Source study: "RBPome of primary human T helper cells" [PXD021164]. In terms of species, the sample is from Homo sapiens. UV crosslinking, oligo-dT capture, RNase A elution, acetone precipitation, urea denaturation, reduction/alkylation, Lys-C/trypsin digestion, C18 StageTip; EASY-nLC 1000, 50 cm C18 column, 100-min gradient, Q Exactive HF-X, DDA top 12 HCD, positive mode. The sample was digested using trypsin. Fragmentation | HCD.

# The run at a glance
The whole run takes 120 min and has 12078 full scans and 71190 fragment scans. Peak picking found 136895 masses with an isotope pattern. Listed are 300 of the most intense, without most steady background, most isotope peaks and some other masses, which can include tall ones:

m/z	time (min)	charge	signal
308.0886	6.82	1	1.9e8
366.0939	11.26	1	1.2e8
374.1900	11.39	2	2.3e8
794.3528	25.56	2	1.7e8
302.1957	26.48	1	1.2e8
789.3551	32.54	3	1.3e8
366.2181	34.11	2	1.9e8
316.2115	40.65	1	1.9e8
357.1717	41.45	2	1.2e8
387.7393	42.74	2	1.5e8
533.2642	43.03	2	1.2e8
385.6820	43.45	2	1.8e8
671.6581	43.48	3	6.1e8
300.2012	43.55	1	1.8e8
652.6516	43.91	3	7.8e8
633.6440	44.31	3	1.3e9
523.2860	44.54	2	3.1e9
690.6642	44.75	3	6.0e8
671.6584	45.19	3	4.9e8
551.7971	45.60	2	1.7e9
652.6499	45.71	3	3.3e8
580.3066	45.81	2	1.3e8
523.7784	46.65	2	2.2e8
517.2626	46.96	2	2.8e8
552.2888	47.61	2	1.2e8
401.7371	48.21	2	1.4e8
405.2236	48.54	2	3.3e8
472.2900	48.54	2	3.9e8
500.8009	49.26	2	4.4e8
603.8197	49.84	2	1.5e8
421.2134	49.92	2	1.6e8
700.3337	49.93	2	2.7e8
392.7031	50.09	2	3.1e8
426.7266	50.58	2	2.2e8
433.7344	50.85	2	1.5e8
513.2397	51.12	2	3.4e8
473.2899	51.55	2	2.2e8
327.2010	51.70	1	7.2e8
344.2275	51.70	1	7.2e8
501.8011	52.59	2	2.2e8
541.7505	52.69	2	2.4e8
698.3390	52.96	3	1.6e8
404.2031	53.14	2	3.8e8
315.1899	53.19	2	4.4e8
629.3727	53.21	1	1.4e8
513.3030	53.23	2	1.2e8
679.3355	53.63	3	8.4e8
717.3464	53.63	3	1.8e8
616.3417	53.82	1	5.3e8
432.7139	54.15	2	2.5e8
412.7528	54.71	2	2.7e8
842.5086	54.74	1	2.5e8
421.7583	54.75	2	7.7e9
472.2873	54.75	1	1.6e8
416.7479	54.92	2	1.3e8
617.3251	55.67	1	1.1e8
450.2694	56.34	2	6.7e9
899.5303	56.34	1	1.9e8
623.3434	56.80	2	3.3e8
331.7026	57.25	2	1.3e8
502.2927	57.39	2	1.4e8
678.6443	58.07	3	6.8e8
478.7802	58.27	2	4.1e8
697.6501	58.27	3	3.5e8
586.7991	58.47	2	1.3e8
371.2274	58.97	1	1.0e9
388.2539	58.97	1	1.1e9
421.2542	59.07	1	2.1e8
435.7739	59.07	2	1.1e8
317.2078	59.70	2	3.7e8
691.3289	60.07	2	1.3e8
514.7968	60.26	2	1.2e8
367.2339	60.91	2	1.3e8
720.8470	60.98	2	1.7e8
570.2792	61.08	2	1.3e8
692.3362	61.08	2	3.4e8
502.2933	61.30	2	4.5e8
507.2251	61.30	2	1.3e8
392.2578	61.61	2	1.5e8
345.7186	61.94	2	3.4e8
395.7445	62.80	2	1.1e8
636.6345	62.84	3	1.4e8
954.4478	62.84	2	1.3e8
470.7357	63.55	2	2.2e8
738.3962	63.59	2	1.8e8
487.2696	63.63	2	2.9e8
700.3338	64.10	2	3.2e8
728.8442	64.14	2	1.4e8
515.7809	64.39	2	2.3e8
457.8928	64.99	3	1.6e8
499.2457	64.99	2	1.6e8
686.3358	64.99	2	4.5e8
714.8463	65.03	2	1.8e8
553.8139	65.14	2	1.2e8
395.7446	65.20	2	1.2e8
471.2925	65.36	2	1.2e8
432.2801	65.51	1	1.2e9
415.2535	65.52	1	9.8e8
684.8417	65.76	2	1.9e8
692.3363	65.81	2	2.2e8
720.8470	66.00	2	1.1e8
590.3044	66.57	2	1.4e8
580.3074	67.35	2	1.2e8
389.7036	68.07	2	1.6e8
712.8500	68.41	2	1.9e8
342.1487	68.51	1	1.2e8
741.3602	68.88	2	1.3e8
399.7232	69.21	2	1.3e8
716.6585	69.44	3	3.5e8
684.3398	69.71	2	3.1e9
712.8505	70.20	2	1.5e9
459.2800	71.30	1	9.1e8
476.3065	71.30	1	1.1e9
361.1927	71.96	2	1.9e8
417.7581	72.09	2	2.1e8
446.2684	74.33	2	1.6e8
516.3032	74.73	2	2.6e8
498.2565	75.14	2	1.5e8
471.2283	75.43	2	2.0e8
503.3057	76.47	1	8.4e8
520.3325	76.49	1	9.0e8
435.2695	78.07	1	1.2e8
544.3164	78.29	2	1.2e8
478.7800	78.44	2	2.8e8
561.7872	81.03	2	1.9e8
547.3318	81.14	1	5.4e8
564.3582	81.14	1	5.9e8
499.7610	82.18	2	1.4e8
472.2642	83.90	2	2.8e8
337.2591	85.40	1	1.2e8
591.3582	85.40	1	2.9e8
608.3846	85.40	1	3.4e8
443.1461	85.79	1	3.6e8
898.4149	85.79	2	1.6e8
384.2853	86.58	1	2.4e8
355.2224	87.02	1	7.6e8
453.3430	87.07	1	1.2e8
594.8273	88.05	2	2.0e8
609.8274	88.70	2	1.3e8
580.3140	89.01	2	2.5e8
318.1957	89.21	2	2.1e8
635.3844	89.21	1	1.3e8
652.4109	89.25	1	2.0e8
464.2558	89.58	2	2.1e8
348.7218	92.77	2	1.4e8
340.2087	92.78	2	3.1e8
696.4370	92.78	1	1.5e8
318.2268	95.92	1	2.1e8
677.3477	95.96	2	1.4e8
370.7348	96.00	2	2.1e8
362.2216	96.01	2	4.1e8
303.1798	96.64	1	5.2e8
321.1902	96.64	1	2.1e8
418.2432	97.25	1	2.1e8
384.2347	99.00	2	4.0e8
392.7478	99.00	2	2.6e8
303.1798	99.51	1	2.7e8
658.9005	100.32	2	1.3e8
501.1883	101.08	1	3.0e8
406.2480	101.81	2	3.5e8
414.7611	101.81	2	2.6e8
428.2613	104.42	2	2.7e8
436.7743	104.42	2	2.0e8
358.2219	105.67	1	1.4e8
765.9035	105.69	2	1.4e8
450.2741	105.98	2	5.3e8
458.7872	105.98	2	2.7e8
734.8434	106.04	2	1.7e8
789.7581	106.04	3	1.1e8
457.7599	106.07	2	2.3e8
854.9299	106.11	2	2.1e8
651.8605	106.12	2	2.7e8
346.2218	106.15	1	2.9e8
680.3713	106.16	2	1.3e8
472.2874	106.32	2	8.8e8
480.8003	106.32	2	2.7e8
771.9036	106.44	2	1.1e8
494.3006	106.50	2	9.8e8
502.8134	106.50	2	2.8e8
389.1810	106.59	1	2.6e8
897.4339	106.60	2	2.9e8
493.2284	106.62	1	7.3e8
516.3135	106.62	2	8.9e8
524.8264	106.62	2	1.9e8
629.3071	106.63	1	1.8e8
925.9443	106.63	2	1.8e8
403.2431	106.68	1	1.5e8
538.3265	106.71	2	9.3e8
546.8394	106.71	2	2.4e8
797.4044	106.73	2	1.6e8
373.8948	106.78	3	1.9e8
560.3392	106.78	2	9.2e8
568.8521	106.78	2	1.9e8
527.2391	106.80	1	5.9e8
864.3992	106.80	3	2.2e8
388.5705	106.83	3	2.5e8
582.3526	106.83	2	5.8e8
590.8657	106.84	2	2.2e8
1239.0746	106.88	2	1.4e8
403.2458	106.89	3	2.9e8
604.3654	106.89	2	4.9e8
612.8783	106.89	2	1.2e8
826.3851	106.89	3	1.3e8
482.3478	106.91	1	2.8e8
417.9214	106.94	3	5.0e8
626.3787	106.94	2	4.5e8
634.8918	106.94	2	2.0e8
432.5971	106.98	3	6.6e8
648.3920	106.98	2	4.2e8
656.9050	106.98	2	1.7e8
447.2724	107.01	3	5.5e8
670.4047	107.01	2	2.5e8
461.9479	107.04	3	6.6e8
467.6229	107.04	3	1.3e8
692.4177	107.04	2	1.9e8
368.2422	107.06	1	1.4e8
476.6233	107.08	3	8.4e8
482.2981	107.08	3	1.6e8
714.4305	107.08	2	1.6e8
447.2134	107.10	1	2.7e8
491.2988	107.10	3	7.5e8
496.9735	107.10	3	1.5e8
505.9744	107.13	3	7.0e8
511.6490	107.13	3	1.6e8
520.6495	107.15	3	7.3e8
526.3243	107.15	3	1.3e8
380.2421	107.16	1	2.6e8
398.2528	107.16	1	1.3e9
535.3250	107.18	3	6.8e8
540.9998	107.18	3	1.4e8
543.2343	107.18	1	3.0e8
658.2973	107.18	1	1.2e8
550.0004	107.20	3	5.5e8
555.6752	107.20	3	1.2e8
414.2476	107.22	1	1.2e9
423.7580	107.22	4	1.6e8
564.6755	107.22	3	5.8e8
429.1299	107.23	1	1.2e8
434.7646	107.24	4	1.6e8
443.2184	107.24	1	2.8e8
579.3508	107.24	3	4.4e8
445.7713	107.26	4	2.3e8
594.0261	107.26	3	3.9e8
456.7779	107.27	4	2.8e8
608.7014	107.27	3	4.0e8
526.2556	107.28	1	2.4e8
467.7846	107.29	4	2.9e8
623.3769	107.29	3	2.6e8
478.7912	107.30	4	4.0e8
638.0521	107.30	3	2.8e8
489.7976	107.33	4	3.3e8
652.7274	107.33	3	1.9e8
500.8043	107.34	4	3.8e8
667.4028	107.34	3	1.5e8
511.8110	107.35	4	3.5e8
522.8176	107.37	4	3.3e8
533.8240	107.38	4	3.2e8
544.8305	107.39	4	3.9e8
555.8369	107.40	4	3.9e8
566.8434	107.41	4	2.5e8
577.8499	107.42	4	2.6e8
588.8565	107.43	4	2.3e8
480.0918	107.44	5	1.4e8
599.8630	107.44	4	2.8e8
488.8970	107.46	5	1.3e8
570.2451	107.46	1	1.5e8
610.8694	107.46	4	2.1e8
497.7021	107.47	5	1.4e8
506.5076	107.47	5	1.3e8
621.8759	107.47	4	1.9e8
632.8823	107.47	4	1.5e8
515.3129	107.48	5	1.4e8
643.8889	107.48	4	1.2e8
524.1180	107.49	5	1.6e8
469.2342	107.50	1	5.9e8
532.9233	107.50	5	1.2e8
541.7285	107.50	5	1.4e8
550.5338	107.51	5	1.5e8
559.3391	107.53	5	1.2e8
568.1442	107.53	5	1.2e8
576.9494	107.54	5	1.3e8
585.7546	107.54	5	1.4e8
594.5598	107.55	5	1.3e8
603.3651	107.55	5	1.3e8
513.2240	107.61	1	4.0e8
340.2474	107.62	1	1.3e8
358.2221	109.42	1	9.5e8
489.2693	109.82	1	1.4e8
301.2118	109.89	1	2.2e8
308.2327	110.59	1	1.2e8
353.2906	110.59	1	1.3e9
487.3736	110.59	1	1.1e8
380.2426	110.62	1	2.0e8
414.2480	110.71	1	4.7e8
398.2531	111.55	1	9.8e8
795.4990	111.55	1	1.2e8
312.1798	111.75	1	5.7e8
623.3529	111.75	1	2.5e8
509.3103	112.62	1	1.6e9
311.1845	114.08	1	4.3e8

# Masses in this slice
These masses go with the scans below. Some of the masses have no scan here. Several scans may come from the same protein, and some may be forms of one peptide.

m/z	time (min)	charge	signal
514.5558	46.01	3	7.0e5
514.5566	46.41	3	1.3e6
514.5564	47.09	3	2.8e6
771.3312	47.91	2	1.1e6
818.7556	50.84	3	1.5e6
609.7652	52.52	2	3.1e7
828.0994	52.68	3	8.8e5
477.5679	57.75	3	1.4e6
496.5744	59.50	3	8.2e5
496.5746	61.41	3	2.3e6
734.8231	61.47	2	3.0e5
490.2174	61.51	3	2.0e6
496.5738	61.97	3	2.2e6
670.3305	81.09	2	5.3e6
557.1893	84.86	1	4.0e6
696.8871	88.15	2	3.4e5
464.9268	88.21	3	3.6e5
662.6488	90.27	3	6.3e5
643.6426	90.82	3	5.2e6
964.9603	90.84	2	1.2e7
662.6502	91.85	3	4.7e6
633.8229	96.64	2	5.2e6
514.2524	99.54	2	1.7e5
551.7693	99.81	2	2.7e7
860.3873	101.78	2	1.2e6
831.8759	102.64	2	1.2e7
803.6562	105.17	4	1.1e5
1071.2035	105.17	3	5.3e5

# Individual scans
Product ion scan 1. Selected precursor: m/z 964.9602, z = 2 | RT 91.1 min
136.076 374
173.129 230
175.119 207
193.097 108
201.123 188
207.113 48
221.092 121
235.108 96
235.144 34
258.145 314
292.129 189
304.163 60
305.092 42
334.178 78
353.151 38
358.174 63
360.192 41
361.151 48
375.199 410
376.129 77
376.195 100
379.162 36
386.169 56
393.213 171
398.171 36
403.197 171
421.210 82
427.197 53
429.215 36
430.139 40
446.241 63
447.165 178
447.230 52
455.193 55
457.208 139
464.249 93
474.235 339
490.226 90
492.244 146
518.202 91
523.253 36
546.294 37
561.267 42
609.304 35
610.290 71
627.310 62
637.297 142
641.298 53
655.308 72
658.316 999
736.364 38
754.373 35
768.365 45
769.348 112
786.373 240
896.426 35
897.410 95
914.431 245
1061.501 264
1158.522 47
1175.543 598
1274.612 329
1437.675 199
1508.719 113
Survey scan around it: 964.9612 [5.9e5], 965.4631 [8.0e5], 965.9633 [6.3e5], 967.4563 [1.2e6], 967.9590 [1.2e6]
Peaks accounted for:
ion	m/z
y1	175.119
y2	304.163
y3	375.199
y4	490.226
y5	561.267
y6	658.316
y7	786.373
y8	914.431
y9	1061.501
y10	1175.543
y11	1274.612
y12	1437.675
y13	1508.719
b2	201.123
b3	258.145
b4	421.210
b5	492.244
b6	655.308
b7	754.373
y3-NH3	358.174
y7-H2O	768.365
y7-NH3	769.348
y8-H2O	896.426
y8-NH3	897.410
y10-NH3	1158.522
b4-H2O	403.197
b5-H2O	474.235
b6-H2O	637.297
b7-H2O	736.364
a2	173.129
a4	393.213
a5	464.249
a6	627.310
int(GY-CO)	193.097
int(YA-CO)	207.113
int(GY)	221.092
int(YA)	235.108
int(GYA)	292.129
int(LGY)	334.178
int(YAY)	398.171
int(GYAY)	455.193
immonium Y	136.076
Candidates, best first: {"SLGYAYVNFQQPADAER": "very strong, 99%"}
Protein: Polyadenylate-binding protein 1 (PABPC1, P11940) (or a close relative)

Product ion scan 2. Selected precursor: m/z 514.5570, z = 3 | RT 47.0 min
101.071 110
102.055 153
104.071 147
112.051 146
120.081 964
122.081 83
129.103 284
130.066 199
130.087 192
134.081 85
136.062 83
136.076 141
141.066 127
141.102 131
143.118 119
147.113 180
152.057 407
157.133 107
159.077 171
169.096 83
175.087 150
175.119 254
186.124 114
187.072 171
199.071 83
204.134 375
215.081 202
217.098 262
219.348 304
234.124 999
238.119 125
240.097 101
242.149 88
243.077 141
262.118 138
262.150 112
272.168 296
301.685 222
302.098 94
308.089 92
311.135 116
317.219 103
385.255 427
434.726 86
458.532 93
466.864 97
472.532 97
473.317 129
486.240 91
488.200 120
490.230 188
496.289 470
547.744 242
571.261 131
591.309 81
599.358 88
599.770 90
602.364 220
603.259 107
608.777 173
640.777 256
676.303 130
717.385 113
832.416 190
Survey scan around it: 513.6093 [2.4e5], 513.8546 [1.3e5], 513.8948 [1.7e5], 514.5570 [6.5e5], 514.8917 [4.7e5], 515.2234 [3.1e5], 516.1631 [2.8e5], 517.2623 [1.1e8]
Peaks accounted for: none made
Candidates, best first: unknown

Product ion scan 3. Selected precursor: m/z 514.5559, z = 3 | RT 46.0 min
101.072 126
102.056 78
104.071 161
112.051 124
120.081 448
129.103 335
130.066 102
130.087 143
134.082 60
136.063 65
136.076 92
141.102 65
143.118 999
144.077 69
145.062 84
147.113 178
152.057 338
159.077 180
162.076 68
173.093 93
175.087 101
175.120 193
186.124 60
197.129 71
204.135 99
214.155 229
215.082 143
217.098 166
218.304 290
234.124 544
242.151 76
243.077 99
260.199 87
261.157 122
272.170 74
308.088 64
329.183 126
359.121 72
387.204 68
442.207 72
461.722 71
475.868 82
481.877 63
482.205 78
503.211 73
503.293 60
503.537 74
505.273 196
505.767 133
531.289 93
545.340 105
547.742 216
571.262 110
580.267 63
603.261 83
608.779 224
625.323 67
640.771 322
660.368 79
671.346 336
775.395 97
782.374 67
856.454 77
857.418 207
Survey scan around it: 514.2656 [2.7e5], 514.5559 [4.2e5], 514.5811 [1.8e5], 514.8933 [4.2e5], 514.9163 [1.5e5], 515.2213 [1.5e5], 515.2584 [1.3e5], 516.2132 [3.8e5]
Peaks accounted for:
ion	m/z
y1	147.113
y2	260.199
y4	545.340
y5	660.368
y6	775.395
y7^2	461.722
y8^2	547.742
y10^2	640.771
y1-H2O	129.103
y1-NH3	130.087
y9-H2O^2	603.261
y10-CH4SO^2	608.779
a2	234.124
int(GED(cam))	359.121
immonium E	102.056
immonium F	120.081
Candidates, best first: {"NFGED(cam)M(ox)DDERLK": "moderate, 70%"}
Protein: Polyadenylate-binding protein 1 (PABPC1, P11940) (or a close relative), if the peptide is right

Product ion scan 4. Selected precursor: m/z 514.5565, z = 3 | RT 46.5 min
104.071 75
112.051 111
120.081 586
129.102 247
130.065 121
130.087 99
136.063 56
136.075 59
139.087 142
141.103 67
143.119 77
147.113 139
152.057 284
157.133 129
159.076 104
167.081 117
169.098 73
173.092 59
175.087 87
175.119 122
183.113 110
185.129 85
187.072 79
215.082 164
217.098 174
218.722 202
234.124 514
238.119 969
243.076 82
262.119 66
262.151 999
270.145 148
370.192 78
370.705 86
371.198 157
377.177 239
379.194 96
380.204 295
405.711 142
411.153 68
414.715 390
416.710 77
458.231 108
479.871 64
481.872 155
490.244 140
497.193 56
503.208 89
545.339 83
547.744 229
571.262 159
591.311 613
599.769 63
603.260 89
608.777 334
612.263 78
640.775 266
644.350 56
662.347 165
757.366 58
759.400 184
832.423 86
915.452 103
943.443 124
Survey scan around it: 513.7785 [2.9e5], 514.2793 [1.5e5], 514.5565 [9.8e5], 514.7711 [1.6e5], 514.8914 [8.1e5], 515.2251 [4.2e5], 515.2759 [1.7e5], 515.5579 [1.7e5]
Peaks accounted for:
ion	m/z
y1	147.113
y4	545.339
y6	832.423
y6^2	416.710
y8^2	547.744
y9^2	612.263
y10^2	640.775
b2	262.119
y1-H2O	129.102
y1-NH3	130.087
y7-CH4SO	915.452
y9-H2O^2	603.260
y10-CH4SO^2	608.777
a2	234.124
immonium F	120.081
Candidates, best first: {"NFGEDM(ox)DD(cam)ERLK": "very weak, 35%", "NFGEDM(ox)D(cam)DERLK": "very weak, 35%"}
Positional isomers that this scan does not fully resolve.
Protein: Polyadenylate-binding protein 1 (PABPC1, P11940) (or a close relative), if the peptide is right

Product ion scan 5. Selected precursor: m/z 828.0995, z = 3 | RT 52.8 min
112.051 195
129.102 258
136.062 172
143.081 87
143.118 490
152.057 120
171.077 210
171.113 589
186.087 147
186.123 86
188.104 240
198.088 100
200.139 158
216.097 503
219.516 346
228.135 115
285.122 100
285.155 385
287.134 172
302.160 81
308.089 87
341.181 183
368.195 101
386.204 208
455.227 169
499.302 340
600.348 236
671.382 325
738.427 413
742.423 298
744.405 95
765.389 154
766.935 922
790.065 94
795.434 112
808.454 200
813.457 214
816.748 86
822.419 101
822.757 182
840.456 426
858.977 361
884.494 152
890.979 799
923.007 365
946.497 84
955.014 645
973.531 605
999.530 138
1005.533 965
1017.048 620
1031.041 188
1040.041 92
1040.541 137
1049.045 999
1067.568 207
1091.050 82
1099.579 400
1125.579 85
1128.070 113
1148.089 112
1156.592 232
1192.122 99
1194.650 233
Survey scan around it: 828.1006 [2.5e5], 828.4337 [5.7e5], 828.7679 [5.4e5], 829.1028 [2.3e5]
Peaks accounted for:
ion	m/z
y18^2	840.456
y19^2	890.979
y20^2	955.014
y21^2	1005.533
y22^2	1049.045
y23^2	1099.579
y24^2	1156.592
y25^2	1192.122
b2	171.113
b3	285.155
b4	386.204
y20-NH3^2	946.497
y22-H2O^2	1040.041
y22-NH3^2	1040.541
y23-NH3^2	1091.050
y24-NH3^2	1148.089
b4-H2O	368.195
b5-H2O	455.227
a2	143.118
prec-NH3^3	822.419
int(AA)	143.081
int(AN)	186.087
int(NT-CO)	188.104
int(NT-H2O)	198.088
int(NT)	216.097
int(ANT)	287.134
int(AATP)	341.181
prec-NH3^3 13C	822.757
Candidates, best first: {"VANTSTQTMGPRPAAAAAAATPAVRT": "strong, 90%"}
Protein: Polyadenylate-binding protein 1 (PABPC1, P11940)

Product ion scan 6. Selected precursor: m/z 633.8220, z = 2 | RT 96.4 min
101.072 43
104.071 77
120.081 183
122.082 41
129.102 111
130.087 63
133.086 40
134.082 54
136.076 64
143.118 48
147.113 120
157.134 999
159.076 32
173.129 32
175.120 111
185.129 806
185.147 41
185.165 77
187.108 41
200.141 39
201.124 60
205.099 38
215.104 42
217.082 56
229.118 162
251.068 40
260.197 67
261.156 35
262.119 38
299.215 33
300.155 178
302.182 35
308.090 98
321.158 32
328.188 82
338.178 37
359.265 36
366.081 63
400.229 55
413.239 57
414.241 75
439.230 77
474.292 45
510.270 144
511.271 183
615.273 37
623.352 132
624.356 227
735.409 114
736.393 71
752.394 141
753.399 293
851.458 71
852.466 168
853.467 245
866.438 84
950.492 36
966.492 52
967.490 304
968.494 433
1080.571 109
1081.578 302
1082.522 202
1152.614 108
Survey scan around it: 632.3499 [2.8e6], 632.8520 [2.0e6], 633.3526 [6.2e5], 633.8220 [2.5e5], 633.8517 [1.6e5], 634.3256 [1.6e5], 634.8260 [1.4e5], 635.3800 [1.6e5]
Peaks accounted for:
ion	m/z
y1	147.113
y2	260.197
y3	359.265
y4	474.292
y6	735.409
y7	866.438
y8	967.490
y9	1082.522
b2	185.129
b3	300.155
y1-H2O	129.102
y1-NH3	130.087
y5-H2O^2	302.182
a2	157.134
int(DV-CO)	187.108
int(LD-CO)	201.124
int(DV)	215.104
int(DT)	217.082
int(LD)	229.118
int(NF)	262.119
int(DVI)	328.188
immonium F	120.081
Candidates, best first: {"ALDTMNFDVIK": "very strong, 99%"}
Protein: Polyadenylate-binding protein 1 (PABPC1, P11940) (or a close relative)
Another precursor seems to contribute: LALDVEIATYR (2+, m/z 632.35): y1 175.120, b4 413.239, y3 439.230, y4 510.270, y5 623.352, y6 752.394, y7 851.458, y8 966.492

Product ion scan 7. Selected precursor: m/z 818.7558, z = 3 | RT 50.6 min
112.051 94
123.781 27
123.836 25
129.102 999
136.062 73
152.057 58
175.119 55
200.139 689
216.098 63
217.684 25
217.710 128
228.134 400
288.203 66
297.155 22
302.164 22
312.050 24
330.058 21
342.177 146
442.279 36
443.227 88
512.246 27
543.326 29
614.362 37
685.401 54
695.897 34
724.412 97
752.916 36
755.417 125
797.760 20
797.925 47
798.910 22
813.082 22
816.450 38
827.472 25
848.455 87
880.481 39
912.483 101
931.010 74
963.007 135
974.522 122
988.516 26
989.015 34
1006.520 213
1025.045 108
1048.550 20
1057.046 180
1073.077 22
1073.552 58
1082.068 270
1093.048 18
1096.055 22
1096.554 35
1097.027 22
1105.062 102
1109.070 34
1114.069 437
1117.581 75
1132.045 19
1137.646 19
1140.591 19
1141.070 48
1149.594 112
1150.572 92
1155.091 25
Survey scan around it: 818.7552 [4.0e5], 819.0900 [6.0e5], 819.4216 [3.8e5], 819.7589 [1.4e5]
Peaks accounted for:
ion	m/z
y1	175.119
y4	442.279
y5	543.326
y6	614.362
y7	685.401
y9	827.472
y13	1137.646
y15^2	695.897
y16^2	724.412
y17^2	797.925
y18^2	848.455
y19^2	912.483
y20^2	963.007
y21^2	1006.520
y22^2	1057.046
y23^2	1114.069
y24^2	1149.594
b2	228.134
b3	342.177
b4	443.227
y18-CH4SO^2	816.450
y19-CH4SO^2	880.481
y20-CH4SO^2	931.010
y21-CH4SO^2	974.522
y22-CH4SO^2	1025.045
y23-CH4SO^2	1082.068
y23-H2O^2	1105.062
y24-CH4SO^2	1117.581
y24-NH3^2	1141.070
b5-H2O	512.246
a1	129.102
a2	200.139
prec-NH3^3	813.082
int(NT)	216.098
Candidates, best first: {"(cam)-VANTSTQTM(ox)GPRPAAAAAAATPAVR": "strong, 85%"}
Protein: Polyadenylate-binding protein 1 (PABPC1, P11940)

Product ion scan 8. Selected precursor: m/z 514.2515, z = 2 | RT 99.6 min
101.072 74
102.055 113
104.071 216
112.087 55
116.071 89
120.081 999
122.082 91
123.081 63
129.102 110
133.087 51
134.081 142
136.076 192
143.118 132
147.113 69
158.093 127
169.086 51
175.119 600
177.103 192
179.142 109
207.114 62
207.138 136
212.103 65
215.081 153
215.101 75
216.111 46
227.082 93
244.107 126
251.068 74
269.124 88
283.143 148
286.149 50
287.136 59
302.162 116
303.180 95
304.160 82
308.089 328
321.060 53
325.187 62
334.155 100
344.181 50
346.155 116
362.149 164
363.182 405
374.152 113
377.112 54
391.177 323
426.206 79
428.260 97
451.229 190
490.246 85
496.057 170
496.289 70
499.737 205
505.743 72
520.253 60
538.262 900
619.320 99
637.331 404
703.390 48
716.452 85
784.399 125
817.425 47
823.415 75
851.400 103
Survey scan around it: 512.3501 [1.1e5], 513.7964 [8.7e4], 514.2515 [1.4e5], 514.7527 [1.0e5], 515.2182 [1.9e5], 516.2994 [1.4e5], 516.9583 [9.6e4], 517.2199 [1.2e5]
Peaks accounted for: none made
Candidates, best first: unknown

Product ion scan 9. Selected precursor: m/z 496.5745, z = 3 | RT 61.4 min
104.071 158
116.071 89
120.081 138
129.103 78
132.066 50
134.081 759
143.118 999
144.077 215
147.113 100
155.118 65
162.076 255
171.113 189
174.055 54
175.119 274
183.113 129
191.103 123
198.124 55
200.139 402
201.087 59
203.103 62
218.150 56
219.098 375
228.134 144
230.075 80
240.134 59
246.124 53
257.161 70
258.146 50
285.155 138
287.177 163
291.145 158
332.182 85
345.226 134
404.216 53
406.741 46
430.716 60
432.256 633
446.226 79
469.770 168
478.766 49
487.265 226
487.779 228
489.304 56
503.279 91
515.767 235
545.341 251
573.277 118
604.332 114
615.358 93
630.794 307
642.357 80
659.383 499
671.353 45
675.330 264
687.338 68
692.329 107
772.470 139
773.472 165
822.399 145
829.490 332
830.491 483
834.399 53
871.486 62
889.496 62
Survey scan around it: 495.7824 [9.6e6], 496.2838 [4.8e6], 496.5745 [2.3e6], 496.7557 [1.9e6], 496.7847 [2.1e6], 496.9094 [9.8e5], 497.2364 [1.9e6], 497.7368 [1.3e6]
Peaks accounted for:
ion	m/z
y1	175.119
y4^2	287.177
y6^2	430.716
y8^2	515.767
y9^2	573.277
y10^2	630.794
y11^2	687.338
b2	228.134
y5-NH3	671.353
a2	200.139
Candidates, best first: {"NLDDGID(cam)DERLR": "weak, 55%", "NLDDGIDD(cam)ERLR": "very weak, 15%"}
Positional isomers that this scan does not fully resolve.
Protein: Polyadenylate-binding protein 1 (PABPC1, P11940) (or a close relative), if the peptide is right

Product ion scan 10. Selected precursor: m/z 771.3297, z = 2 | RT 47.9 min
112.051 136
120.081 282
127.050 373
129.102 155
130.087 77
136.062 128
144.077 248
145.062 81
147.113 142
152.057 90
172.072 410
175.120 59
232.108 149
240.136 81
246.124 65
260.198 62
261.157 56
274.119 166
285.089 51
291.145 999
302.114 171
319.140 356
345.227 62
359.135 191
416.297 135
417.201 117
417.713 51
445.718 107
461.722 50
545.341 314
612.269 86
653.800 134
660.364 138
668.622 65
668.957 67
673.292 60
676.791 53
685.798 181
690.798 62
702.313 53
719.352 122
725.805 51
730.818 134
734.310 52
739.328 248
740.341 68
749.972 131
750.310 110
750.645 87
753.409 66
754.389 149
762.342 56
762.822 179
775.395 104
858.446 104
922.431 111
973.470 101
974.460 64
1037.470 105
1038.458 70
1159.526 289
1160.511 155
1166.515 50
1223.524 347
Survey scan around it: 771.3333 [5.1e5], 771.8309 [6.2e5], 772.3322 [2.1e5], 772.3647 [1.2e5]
Peaks accounted for:
ion	m/z
y1	147.113
y2	260.198
y3	416.297
y4	545.341
y5	660.364
y6	775.395
y7	922.431
y7^2	461.722
y8	1037.470
y9	1166.515
y10	1223.524
y10^2	612.269
y11^2	685.798
b1	172.072
b2	319.140
y1-H2O	129.102
y1-NH3	130.087
y10-CH4SO	1159.526
y11-CH4SO^2	653.800
y11-H2O^2	676.791
b2-NH3	302.114
b3-NH3	359.135
a1	144.077
a2	291.145
prec-CH4SO^2	739.328
prec-NH3^2	762.822
immonium F	120.081
Candidates, best first: {"(cam)-NFGEDM(ox)DDERLK": "strong, 85%"}
Protein: Polyadenylate-binding protein 1 (PABPC1, P11940) (or a close relative)

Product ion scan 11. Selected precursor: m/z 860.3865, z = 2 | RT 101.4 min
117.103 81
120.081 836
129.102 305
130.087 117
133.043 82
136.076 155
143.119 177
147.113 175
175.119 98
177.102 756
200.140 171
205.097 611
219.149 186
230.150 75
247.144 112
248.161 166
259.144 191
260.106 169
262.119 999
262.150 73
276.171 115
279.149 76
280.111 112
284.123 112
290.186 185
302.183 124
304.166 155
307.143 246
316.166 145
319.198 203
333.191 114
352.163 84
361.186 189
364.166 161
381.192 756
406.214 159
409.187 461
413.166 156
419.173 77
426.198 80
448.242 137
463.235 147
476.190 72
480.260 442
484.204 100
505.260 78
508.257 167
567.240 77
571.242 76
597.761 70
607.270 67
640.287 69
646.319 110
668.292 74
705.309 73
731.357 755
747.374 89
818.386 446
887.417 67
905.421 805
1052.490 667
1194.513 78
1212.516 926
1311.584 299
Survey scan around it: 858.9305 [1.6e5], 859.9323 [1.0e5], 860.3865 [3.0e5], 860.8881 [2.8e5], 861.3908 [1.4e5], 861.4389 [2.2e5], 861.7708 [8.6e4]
Peaks accounted for:
ion	m/z
y1	147.113
y2	248.161
y3	319.198
y4	448.242
y6	731.357
y7	818.386
y8	905.421
y9	1052.490
y10	1212.516
y11	1311.584
b2	205.097
b3	262.119
b4	409.187
b5	508.257
b6	668.292
y1-H2O	129.102
y1-NH3	130.087
y2-H2O	230.150
y8-H2O	887.417
y10-H2O	1194.513
y10-H2O^2	597.761
a2	177.102
a4	381.192
a5	480.260
a6	640.287
int(FV-CO)	219.149
int(FV)	247.144
int(VC(cam))	260.106
int(PE(cam))	284.123
int(GFV)	304.166
int(FGF)	352.163
int(PE(cam)E)	413.166
int(PE(cam)EA)	484.204
immonium F	120.081
immonium C(cam)	133.043
Candidates, best first: {"GFGFVC(cam)FSSPE(cam)EATK": "weak, 45%", "GFGFVC(cam)FSSPEE(cam)ATK": "very weak, 30%"}
Positional isomers that this scan does not fully resolve.
Protein: Polyadenylate-binding protein 1 (PABPC1, P11940) (or a close relative), if the peptide is right

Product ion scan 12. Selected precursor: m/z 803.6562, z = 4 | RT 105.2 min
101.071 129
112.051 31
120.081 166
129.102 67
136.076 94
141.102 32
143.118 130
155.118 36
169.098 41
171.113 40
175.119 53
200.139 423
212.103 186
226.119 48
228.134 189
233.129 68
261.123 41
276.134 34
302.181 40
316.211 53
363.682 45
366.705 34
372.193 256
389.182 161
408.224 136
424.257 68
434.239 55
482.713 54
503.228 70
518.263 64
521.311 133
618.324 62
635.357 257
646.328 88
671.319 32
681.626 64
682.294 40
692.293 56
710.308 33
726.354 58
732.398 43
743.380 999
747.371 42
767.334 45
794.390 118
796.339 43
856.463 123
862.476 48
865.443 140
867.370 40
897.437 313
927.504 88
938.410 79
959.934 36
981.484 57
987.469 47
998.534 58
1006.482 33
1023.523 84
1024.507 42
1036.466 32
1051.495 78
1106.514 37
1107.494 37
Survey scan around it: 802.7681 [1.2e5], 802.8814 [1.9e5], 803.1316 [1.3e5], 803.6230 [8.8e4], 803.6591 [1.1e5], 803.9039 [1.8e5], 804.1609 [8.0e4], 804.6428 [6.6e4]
Peaks accounted for:
ion	m/z
y1	175.119
y4	518.263
y5	646.328
y6	743.380
y6^2	372.193
y7	856.463
y8	927.504
y9	998.534
y16^2	897.437
y18^2	981.484
b2	228.134
b6	635.357
b8	862.476
y6-NH3	726.354
y6-NH3^2	363.682
b6-NH3	618.324
a1	101.071
a2	200.139
int(PA-CO)	141.102
int(PA)	169.098
int(PN)	212.103
int(QP)	226.119
int(PY-CO)	233.129
int(PY)	261.123
int(PYQ)	389.182
int(VPNP)	408.224
int(NPVI)	424.257
int(NPYQ)	503.228
int(PNPVI)	521.311
immonium F	120.081
immonium Y	136.076
Candidates, best first: {"(cam)-AVPNPVINPYQPAPPSGYFM(ox)AAIPQTQNR": "very weak, 35%"}
Protein: Polyadenylate-binding protein 1 (PABPC1, P11940), if the peptide is right

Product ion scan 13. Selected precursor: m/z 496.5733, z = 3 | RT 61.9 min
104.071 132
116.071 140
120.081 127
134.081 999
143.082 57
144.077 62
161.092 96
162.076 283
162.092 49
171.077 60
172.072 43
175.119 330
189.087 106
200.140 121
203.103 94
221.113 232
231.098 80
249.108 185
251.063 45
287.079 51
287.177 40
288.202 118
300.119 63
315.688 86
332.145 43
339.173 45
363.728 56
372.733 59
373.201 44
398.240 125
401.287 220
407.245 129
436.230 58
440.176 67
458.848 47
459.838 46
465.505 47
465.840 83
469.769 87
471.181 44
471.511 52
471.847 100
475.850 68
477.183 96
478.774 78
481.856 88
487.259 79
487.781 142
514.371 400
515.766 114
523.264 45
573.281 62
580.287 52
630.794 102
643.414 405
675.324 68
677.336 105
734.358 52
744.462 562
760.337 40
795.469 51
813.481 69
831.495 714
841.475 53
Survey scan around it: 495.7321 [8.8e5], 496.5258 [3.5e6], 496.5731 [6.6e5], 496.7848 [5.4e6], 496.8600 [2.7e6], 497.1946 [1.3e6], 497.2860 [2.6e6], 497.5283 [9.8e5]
Peaks accounted for:
ion	m/z
y1	175.119
y2	288.202
y4^2	315.688
y5^2	373.201
y7^2	487.259
y8^2	515.766
y9^2	573.281
y10^2	630.794
b4-H2O	440.176
a2	200.140
Candidates, best first: {"NLDDGIDDE(cam)RLR": "very weak, 25%", "NLDDGIDD(cam)ERLR": "very weak, 15%"}
Positional isomers that this scan does not fully resolve.
Protein: Polyadenylate-binding protein 1 (PABPC1, P11940) (or a close relative), if the peptide is right

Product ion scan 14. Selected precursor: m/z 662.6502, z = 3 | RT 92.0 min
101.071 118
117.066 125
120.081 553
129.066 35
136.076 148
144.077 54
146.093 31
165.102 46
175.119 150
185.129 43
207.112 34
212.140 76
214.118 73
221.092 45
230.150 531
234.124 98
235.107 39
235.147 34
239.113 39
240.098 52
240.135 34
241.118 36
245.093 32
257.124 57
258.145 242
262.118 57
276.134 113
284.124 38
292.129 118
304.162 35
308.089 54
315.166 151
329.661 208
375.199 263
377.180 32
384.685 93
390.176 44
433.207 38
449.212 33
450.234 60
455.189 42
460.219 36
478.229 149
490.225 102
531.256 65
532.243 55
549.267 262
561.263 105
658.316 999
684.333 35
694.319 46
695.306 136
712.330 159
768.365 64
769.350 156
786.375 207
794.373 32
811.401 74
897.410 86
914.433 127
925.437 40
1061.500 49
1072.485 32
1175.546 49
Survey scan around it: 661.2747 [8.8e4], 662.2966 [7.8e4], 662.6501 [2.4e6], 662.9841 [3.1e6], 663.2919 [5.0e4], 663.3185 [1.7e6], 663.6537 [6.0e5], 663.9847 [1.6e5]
Relative to scan 1, this peptide measures about 57.02 Da heavier. The peaks in common include scan 1's y3, y4, y5, y6, y7, y8, y9 and y10. Moved by the same mass: scan 1's b2 to 258.145, b3 to 315.166, b4 to 478.229, b5 to 549.267, b6 to 712.330.
Peaks accounted for:
ion	m/z
y1	175.119
y2	304.162
y3	375.199
y4	490.225
y5	561.263
y6	658.316
y6^2	329.661
y7	786.375
y8	914.433
y9	1061.500
y9^2	531.256
y10	1175.546
b2	258.145
b3	315.166
b4	478.229
b5	549.267
b6	712.330
b7	811.401
b8	925.437
y7-H2O	768.365
y7-NH3	769.350
y7-H2O^2	384.685
y8-NH3	897.410
y8-NH3^2	449.212
b2-H2O	240.135
b4-H2O	460.219
b6-H2O	694.319
a1	117.066
a2	230.150
a4	450.234
a6	684.333
int(YA-CO)	207.112
int(VN)	214.118
int(GY)	221.092
int(NF-CO)	234.124
int(YA)	235.107
int(QQ)	257.124
int(NF)	262.118
int(FQ)	276.134
int(PAD)	284.124
int(GYA)	292.129
int(YVN)	377.180
int(NFQ)	390.176
int(GYAY)	455.189
immonium Q	101.071
immonium F	120.081
immonium Y	136.076
Candidates, best first: {"(cam)-SLGYAYVNFQQPADAER": "moderate, 70%"}
Protein: Polyadenylate-binding protein 1 (PABPC1, P11940) (or a close relative), if the peptide is right

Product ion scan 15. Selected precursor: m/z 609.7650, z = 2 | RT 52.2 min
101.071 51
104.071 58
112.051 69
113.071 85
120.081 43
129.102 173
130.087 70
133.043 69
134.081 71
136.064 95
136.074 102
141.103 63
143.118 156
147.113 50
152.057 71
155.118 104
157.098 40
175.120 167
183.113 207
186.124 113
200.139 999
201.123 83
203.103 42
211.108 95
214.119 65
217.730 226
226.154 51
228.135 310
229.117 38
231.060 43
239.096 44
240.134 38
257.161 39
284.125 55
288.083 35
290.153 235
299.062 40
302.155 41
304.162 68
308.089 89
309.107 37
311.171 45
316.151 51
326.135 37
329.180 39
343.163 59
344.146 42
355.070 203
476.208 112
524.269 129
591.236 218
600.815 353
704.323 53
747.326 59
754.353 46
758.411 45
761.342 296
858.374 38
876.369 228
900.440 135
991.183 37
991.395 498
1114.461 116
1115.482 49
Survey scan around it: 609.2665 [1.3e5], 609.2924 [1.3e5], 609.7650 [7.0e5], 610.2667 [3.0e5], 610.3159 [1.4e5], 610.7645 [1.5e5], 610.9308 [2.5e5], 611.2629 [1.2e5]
Peaks accounted for:
ion	m/z
y1	175.120
y2	304.162
y3	476.208
y4	591.236
y5	704.323
y6	761.342
y7	876.369
y8	991.395
b2	228.135
b3	343.163
y5-NH3^2	344.146
b2-NH3	211.108
b3-NH3	326.135
a2	200.139
int(LD-CO)	201.123
int(LD)	229.117
int(DD)	231.060
int(DD(cam))	288.083
Candidates, best first: {"NLDDGIDD(cam)ER": "moderate, 70%"}
Protein: Polyadenylate-binding protein 1 (PABPC1, P11940) (or a close relative), if the peptide is right

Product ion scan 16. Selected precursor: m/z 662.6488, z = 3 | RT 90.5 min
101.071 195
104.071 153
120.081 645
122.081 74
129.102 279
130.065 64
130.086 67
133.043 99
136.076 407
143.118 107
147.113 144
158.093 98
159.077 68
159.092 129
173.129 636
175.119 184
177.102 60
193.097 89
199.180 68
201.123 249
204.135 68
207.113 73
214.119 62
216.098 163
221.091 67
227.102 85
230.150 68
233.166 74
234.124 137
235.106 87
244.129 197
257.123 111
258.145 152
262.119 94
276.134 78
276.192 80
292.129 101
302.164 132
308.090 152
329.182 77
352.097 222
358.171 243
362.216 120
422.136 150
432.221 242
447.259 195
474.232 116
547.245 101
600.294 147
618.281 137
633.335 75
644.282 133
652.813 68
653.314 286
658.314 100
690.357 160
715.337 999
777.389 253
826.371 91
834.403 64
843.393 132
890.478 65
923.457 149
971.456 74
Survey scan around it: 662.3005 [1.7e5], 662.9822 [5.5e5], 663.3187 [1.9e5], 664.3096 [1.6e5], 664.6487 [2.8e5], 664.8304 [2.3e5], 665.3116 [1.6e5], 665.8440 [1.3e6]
Relative to scan 1, the neutral mass is about 57.02 Da heavier. Shared peaks include that scan's b2, b3 and y1. Moved by the same mass: that scan's y3 to 432.221, y4 to 547.245, y5 to 618.281, y6 to 715.337, y7 to 843.393.
Peaks accounted for:
ion	m/z
y1	175.119
y3	432.221
y4	547.245
y5	618.281
y6	715.337
y6^2	358.171
y7	843.393
y8	971.456
b2	201.123
b3	258.145
y1-NH3	158.093
y7-NH3	826.371
b5-H2O	474.232
a2	173.129
a3	230.150
int(GY-CO)	193.097
int(YA-CO)	207.113
int(VN)	214.119
int(GY)	221.091
int(NF-CO)	234.124
int(YA)	235.106
int(QQ)	257.123
int(NF)	262.119
int(FQ)	276.134
int(GYA)	292.129
immonium Q	101.071
immonium F	120.081
immonium Y	136.076
Candidates, best first: {"SLGYAYVNFQQPADAE(cam)R": "moderate, 70%"}
Protein: Polyadenylate-binding protein 1 (PABPC1, P11940) (or a close relative), if the peptide is right

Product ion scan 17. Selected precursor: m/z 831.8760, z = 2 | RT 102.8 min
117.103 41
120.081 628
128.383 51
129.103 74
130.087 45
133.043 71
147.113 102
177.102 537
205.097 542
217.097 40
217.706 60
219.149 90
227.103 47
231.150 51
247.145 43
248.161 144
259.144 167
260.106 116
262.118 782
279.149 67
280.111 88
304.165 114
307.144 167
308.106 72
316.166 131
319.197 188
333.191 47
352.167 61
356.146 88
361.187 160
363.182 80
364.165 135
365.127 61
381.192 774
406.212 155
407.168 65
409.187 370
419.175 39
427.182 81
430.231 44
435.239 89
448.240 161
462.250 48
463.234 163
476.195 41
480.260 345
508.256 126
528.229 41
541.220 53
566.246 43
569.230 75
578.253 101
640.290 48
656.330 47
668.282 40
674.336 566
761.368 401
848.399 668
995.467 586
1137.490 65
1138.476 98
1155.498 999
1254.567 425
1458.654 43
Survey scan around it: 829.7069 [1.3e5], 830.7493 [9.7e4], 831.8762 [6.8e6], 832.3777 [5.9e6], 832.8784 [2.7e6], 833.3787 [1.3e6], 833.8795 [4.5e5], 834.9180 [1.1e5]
Peaks accounted for:
ion	m/z
y1	147.113
y2	248.161
y3	319.197
y4	448.240
y6	674.336
y7	761.368
y8	848.399
y9	995.467
y10	1155.498
y10^2	578.253
y11	1254.567
y13	1458.654
b2	205.097
b3	262.118
b4	409.187
b5	508.256
b6	668.282
y1-H2O	129.103
y1-NH3	130.087
y4-H2O	430.231
y6-H2O	656.330
y10-H2O	1137.490
y10-NH3	1138.476
a2	177.102
a4	381.192
a5	480.260
a6	640.290
int(FV-CO)	219.149
int(PE)	227.103
int(FV)	247.145
int(VC(cam))	260.106
int(C(cam)F-CO)	280.111
int(GFV)	304.165
int(C(cam)F)	308.106
int(FGF)	352.167
int(PEE)	356.146
int(PEEA)	427.182
int(PEEAT)	528.229
immonium F	120.081
immonium C(cam)	133.043
Candidates, best first: {"GFGFVC(cam)FSSPEEATK": "very strong, 99%"}
Protein: Polyadenylate-binding protein 1 (PABPC1, P11940) (or a close relative)

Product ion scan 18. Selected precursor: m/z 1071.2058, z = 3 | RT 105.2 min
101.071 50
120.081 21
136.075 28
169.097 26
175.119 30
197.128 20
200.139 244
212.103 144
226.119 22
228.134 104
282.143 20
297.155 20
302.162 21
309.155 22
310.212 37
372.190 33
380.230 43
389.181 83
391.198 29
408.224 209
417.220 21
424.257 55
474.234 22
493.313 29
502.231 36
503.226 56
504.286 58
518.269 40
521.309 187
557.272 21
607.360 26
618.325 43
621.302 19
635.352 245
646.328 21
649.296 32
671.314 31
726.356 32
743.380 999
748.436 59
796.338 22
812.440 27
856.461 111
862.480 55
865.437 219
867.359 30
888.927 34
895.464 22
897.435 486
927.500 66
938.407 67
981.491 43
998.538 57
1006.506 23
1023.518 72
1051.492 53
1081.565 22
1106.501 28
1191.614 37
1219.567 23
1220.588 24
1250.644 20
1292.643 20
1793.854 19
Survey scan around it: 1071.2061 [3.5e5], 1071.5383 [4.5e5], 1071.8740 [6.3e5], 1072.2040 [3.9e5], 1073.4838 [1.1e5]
Peaks accounted for:
ion	m/z
y1	175.119
y3	417.220
y4	518.269
y5	646.328
y6	743.380
y6^2	372.190
y7	856.461
y8	927.500
y9	998.538
y11	1292.643
y16	1793.854
y16^2	897.435
b2	228.134
b6	635.352
b7	748.436
b8	862.480
b11	1250.644
y6-NH3	726.356
y16-CH4SO^2	865.437
y16-NH3^2	888.927
b6-NH3	618.325
a1	101.071
a2	200.139
a6	607.360
int(PA)	169.097
int(VP)	197.128
int(PN)	212.103
int(QP)	226.119
int(PPS)	282.143
int(QPA)	297.155
int(PNP)	309.155
int(PVI)	310.212
int(PYQ)	389.181
int(VPNP)	408.224
int(NPVI)	424.257
int(PPSGY)	502.231
int(NPYQ)	503.226
int(PNPVI)	521.309
int(PYQPA)	557.272
int(PPSGYF)	649.296
immonium F	120.081
immonium Y	136.075
Candidates, best first: {"(cam)-AVPNPVINPYQPAPPSGYFM(ox)AAIPQTQNR": "moderate, 70%"}
Protein: Polyadenylate-binding protein 1 (PABPC1, P11940), if the peptide is right

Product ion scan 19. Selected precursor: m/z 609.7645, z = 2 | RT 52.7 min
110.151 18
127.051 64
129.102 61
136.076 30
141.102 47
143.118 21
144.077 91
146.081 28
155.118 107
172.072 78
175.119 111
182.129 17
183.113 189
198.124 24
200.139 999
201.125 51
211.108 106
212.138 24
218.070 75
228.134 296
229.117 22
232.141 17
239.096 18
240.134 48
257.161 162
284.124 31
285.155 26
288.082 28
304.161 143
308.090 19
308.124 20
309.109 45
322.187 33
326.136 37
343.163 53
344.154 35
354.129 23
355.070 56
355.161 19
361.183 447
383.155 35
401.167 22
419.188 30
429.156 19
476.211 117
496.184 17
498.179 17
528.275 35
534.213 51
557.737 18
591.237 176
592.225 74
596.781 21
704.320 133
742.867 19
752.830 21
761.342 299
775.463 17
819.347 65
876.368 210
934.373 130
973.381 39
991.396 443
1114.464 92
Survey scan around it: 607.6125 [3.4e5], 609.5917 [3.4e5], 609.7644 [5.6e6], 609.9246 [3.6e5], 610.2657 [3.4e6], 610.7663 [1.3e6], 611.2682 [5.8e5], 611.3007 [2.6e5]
Peaks accounted for:
ion	m/z
y1	175.119
y2	361.183
y3	476.211
y4	591.237
y5	704.320
y6	761.342
y7	876.368
y8	991.396
b2	228.134
b3	343.163
y2-NH3	344.154
y8-H2O	973.381
b2-NH3	211.108
b3-NH3	326.136
b5-NH3	498.179
a2	200.139
int(LD-CO)	201.125
int(LD)	229.117
int(DDG)	288.082
int(LDDG)	401.167
Candidates, best first: {"NLDDGIDDE(cam)R": "weak, 60%", "NLDDGIDD(cam)ER": "very weak, 10%"}
Positional isomers that this scan does not fully resolve.
Protein: Polyadenylate-binding protein 1 (PABPC1, P11940) (or a close relative), if the peptide is right

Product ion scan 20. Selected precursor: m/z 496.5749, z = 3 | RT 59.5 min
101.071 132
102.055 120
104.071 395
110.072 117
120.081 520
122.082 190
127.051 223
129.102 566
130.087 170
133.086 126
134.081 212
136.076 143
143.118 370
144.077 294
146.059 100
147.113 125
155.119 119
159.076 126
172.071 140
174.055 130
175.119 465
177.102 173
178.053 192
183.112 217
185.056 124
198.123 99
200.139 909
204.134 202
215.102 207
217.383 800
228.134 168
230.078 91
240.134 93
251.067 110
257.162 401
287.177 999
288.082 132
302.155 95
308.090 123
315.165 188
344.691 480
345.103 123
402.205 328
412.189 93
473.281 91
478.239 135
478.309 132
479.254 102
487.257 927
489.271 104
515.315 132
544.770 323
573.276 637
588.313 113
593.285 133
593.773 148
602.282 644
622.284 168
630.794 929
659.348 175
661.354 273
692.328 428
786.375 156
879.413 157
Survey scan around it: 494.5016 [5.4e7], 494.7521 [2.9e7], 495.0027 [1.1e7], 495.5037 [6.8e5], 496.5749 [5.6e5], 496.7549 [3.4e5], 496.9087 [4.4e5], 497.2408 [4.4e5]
Peaks accounted for:
ion	m/z
y1	175.119
y4^2	287.177
y5^2	344.691
y6^2	402.205
y8^2	487.257
y9^2	573.276
y10^2	630.794
b2	228.134
y6-NH3	786.375
y10-NH3^2	622.284
a2	200.139
a3	315.165
int(DD(cam)G)	345.103
immonium E	102.055
Candidates, best first: {"NLDD(cam)GIDDERLR": "very weak, 35%", "NLD(cam)DGIDDERLR": "very weak, 20%", "(cam)-NLDDGIDDERLR": "very weak, 15%"}
Positional isomers that this scan does not fully resolve.
Protein: Polyadenylate-binding protein 1 (PABPC1, P11940) (or a close relative), if the peptide is right

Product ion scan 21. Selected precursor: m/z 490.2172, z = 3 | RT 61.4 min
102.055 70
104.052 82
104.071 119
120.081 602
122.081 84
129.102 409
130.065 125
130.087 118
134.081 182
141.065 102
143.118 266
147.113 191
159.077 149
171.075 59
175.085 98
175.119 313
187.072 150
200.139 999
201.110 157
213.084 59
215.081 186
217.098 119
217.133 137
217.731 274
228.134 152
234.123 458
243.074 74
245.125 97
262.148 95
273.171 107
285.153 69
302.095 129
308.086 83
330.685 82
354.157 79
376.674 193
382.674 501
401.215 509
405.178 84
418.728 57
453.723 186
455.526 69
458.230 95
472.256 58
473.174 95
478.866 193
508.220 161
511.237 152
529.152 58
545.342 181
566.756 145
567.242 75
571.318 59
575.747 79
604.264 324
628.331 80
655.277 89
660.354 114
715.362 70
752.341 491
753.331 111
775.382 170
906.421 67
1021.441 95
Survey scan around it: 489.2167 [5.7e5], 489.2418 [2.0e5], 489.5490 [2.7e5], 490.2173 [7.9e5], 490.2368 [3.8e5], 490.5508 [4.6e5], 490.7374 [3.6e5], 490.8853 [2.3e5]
Compared with scan 10, this peptide measures about 73.02 Da lighter. Recurring here: scan 10's y1, y4, y5 and y6. Moved by the same mass, divided by the ion's charge: scan 10's y10^2 to 575.747 (y9^2 here).
Peaks accounted for:
ion	m/z
y1	147.113
y4	545.342
y4^2	273.171
y5	660.354
y5^2	330.685
y6	775.382
y7	906.421
y7^2	453.723
y8	1021.441
y8^2	511.237
y9^2	575.747
y10^2	604.264
y1-H2O	129.102
y1-NH3	130.087
y3-NH3^2	200.139
y9-H2O^2	566.756
y9-NH3^2	567.242
a2	234.123
int(GED)	302.095
immonium E	102.055
immonium M	104.052
immonium F	120.081
Candidates, best first: {"NFGEDMDDERLK": "very strong, 99%"}
Protein: Polyadenylate-binding protein 1 (PABPC1, P11940) (or a close relative)

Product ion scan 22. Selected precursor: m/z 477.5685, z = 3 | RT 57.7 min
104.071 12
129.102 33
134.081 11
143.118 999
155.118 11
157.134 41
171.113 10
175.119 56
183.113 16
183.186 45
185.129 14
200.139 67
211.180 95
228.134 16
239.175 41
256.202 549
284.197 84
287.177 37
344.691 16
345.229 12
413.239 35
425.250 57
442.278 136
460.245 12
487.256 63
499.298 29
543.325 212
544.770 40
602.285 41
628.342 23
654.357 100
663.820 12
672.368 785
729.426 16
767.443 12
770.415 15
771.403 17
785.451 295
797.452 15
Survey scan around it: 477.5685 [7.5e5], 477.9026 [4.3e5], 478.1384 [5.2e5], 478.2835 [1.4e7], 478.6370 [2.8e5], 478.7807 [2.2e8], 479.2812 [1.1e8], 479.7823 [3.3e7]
Peaks accounted for:
ion	m/z
y1	175.119
y4^2	287.177
y5^2	344.691
y8^2	487.256
y9^2	544.770
y10^2	602.285
b2	228.134
a2	200.139
Candidates, best first: {"NLDDGIDDERLR": "strong, 90%"}
Protein: Polyadenylate-binding protein 1 (PABPC1, P11940) (or a close relative)

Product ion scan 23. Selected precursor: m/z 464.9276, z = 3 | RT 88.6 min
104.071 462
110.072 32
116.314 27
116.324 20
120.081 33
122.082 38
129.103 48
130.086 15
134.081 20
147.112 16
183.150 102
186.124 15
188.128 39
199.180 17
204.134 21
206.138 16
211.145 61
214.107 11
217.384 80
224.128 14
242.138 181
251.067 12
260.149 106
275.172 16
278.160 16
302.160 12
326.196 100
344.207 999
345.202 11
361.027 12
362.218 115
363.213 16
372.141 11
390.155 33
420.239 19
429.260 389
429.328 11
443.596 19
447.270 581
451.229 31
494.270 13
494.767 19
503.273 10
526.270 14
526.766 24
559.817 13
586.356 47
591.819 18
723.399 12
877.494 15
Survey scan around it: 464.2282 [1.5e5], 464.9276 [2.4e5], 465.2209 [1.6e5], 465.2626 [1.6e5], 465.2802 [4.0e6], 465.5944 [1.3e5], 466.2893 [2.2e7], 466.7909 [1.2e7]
Peaks accounted for:
ion	m/z
y1	147.112
y2	204.134
y3	275.172
y6	586.356
y11^2	591.819
b2	211.145
y1-H2O	129.103
y1-NH3	130.086
y2-H2O	186.124
y9-CH4SO	877.494
y10-H2O^2	526.270
y10-NH3^2	526.766
y11-CH4SO^2	559.817
a2	183.150
prec-CH4SO^3	443.596
immonium H	110.072
Candidates, best first: {"PLIQAM(ox)HPTLAGK": "strong, 85%"}
Protein: Polyadenylate-binding protein 1 (PABPC1, P11940) (or a close relative)

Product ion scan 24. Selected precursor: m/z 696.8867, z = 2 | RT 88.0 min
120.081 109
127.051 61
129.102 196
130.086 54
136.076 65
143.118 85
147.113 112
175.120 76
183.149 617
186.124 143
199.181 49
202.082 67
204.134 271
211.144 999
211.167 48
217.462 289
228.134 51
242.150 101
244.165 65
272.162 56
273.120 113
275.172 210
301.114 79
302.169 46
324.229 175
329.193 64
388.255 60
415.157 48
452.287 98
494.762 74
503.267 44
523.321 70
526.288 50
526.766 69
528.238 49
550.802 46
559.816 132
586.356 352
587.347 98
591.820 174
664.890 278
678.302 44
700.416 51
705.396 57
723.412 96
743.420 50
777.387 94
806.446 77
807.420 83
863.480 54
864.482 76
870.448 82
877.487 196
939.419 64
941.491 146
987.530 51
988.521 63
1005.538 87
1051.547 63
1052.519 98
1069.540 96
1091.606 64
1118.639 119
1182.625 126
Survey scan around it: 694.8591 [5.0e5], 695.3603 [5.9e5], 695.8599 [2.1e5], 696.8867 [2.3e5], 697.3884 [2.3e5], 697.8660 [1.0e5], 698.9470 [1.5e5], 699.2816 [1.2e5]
The same neutral mass as scan 23, in a different charge state. The peaks in common include that scan's b2, y1, y2, y3, y6 and y11^2.
Peaks accounted for:
ion	m/z
y1	147.113
y2	204.134
y3	275.172
y4	388.255
y6	586.356
y7	723.412
y8	870.448
y9	941.491
y10	1069.540
y11	1182.625
y11^2	591.820
b2	211.144
b3	324.229
b4	452.287
b5	523.321
b7	807.420
b9^2	503.267
y1-H2O	129.102
y1-NH3	130.086
y2-H2O	186.124
y7-H2O	705.396
y9-CH4SO	877.487
y10-H2O	1051.547
y10-NH3	1052.519
y10-NH3^2	526.766
y11-CH4SO	1118.639
y11-CH4SO^2	559.816
b7-CH4SO	743.420
b10-H2O^2	550.802
a2	183.149
prec-CH4SO^2	664.890
int(IQ)	242.150
Candidates, best first: {"PLIQAM(ox)HPTLAGK": "very strong, 99%"}
Protein: Polyadenylate-binding protein 1 (PABPC1, P11940) (or a close relative)

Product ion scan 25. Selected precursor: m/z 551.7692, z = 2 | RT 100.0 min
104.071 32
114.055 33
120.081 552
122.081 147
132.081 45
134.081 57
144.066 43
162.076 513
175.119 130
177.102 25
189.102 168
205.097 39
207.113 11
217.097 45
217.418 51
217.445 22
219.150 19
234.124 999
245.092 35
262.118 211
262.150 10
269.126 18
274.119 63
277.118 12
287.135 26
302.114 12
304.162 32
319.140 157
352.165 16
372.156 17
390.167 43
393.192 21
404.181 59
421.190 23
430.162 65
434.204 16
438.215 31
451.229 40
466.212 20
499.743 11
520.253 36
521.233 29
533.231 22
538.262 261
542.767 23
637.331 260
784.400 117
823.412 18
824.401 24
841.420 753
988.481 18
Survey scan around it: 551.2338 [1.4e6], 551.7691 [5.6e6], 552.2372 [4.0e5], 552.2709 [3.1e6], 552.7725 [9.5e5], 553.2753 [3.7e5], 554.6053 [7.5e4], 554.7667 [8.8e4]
Peaks accounted for:
ion	m/z
y1	175.119
y2	304.162
y3	451.229
y4	538.262
y5	637.331
y6	784.400
y7	841.420
y8	988.481
b2	262.118
b3	319.140
b4	466.212
y2-NH3	287.135
y3-NH3	434.204
y4-H2O	520.253
y4-NH3	521.233
y7-H2O	823.412
y7-NH3	824.401
a2	234.124
a4	438.215
prec-H2O^2	542.767
int(FG-CO)	177.102
int(FG)	205.097
int(FE)	277.118
int(FGF)	352.165
immonium F	120.081
Candidates, best first: {"(cam)-GFGFVSFER": "moderate, 80%"}
Protein: Polyadenylate-binding protein 1 (PABPC1, P11940) (or a close relative), if the peptide is right

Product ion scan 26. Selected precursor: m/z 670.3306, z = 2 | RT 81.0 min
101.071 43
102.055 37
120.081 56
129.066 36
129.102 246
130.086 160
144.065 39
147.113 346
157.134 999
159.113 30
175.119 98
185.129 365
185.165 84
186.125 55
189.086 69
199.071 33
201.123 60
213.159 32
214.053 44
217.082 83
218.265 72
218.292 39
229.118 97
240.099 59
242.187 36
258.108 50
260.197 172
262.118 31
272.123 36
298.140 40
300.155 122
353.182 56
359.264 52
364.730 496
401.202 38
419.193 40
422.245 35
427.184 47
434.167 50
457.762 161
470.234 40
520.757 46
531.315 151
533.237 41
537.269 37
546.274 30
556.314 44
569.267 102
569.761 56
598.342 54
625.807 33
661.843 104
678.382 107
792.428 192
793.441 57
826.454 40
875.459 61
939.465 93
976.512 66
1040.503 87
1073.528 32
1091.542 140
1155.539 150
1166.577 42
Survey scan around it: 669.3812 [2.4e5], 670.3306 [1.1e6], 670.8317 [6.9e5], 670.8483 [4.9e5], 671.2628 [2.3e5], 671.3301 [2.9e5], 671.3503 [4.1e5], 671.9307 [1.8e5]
Relative to scan 6, this peptide measures about 73.02 Da heavier. Shared peaks include that scan's b2, b3, y1, y2 and y3. Moved by the same mass: that scan's y7 to 939.465, y8 to 1040.503, y9 to 1155.539.
Peaks accounted for:
ion	m/z
y1	147.113
y2	260.197
y3	359.264
y4	531.315
y5	678.382
y6	792.428
y7	939.465
y7^2	470.234
y8	1040.503
y8^2	520.757
y9	1155.539
b2	185.129
b3	300.155
b4	401.202
y1-H2O	129.102
y1-NH3	130.086
y2-H2O	242.187
y7-CH4SO	875.459
y8-CH4SO	976.512
y9-CH4SO	1091.542
y9-H2O^2	569.267
y9-NH3^2	569.761
y10-H2O^2	625.807
a2	157.134
int(VI-CO)	185.165
int(DT-CO)	189.086
int(DT-H2O)	199.071
int(LD-CO)	201.123
int(VI)	213.159
int(DT)	217.082
int(LD)	229.118
int(NF)	262.118
int(D(cam)V)	272.123
int(FD(cam)V)	419.193
int(NFD(cam))	434.167
int(NFD(cam)V)	533.237
immonium F	120.081
Candidates, best first: {"ALDTM(ox)NFD(cam)VIK": "strong, 90%"}
Protein: Polyadenylate-binding protein 1 (PABPC1, P11940) (or a close relative)

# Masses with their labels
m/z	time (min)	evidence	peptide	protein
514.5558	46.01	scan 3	NFGED(cam)M(ox)DDERLK (uncertain)	PABPC1 (or a close relative), if the peptide is right
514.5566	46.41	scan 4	NFGEDM(ox)DD(cam)ERLK (only a guess)	PABPC1 (or a close relative), if the peptide is right
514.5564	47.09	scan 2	unknown	-
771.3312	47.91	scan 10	(cam)-NFGEDM(ox)DDERLK	PABPC1 (or a close relative)
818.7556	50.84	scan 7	(cam)-VANTSTQTM(ox)GPRPAAAAAAATPAVR	PABPC1
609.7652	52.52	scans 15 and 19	NLDDGIDD(cam)ER (uncertain)	PABPC1 (or a close relative), if the peptide is right
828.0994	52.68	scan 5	VANTSTQTMGPRPAAAAAAATPAVRT	PABPC1
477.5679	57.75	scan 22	NLDDGIDDERLR	PABPC1 (or a close relative)
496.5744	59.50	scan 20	NLDD(cam)GIDDERLR (only a guess)	PABPC1 (or a close relative), if the peptide is right
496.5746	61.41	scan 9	NLDDGID(cam)DERLR (uncertain)	PABPC1 (or a close relative), if the peptide is right
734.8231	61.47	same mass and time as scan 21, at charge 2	NFGEDMDDERLK	PABPC1 (or a close relative)
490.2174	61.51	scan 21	NFGEDMDDERLK	PABPC1 (or a close relative)
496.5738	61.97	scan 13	NLDDGIDDE(cam)RLR (only a guess)	PABPC1 (or a close relative), if the peptide is right
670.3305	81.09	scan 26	ALDTM(ox)NFD(cam)VIK	PABPC1 (or a close relative)
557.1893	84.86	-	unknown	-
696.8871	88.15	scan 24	PLIQAM(ox)HPTLAGK	PABPC1 (or a close relative)
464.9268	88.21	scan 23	PLIQAM(ox)HPTLAGK	PABPC1 (or a close relative)
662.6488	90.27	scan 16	SLGYAYVNFQQPADAE(cam)R (uncertain)	PABPC1 (or a close relative), if the peptide is right
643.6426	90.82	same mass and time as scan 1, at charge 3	SLGYAYVNFQQPADAER	PABPC1 (or a close relative)
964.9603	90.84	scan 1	SLGYAYVNFQQPADAER	PABPC1 (or a close relative)
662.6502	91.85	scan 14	(cam)-SLGYAYVNFQQPADAER (uncertain)	PABPC1 (or a close relative), if the peptide is right
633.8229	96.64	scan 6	ALDTMNFDVIK	PABPC1 (or a close relative)
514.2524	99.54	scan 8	unknown	-
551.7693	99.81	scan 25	(cam)-GFGFVSFER (uncertain)	PABPC1 (or a close relative), if the peptide is right
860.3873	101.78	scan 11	GFGFVC(cam)FSSPE(cam)EATK (only a guess)	PABPC1 (or a close relative), if the peptide is right
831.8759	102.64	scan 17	GFGFVC(cam)FSSPEEATK	PABPC1 (or a close relative)
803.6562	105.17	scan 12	(cam)-AVPNPVINPYQPAPPSGYFM(ox)AAIPQTQNR (only a guess)	PABPC1, if the peptide is right
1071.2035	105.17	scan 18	(cam)-AVPNPVINPYQPAPPSGYFM(ox)AAIPQTQNR (uncertain)	PABPC1, if the peptide is right

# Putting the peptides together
- Scans 1, 5, 6, 7, 10, 17, 21, 22, 23, 24 and 26: 8 peptides of Polyadenylate-binding protein 1 (PABPC1, P11940). These scans cover residues 51-78, 197-208, 300-311, 334-348, 482-507 and 568-580 of its 636 residues. 6 of the peptides could also come from a close relative. Scans 3, 4, 9, 11, 12, 13, 14, 15, 16, 18, 19, 20 and 25 may belong here too.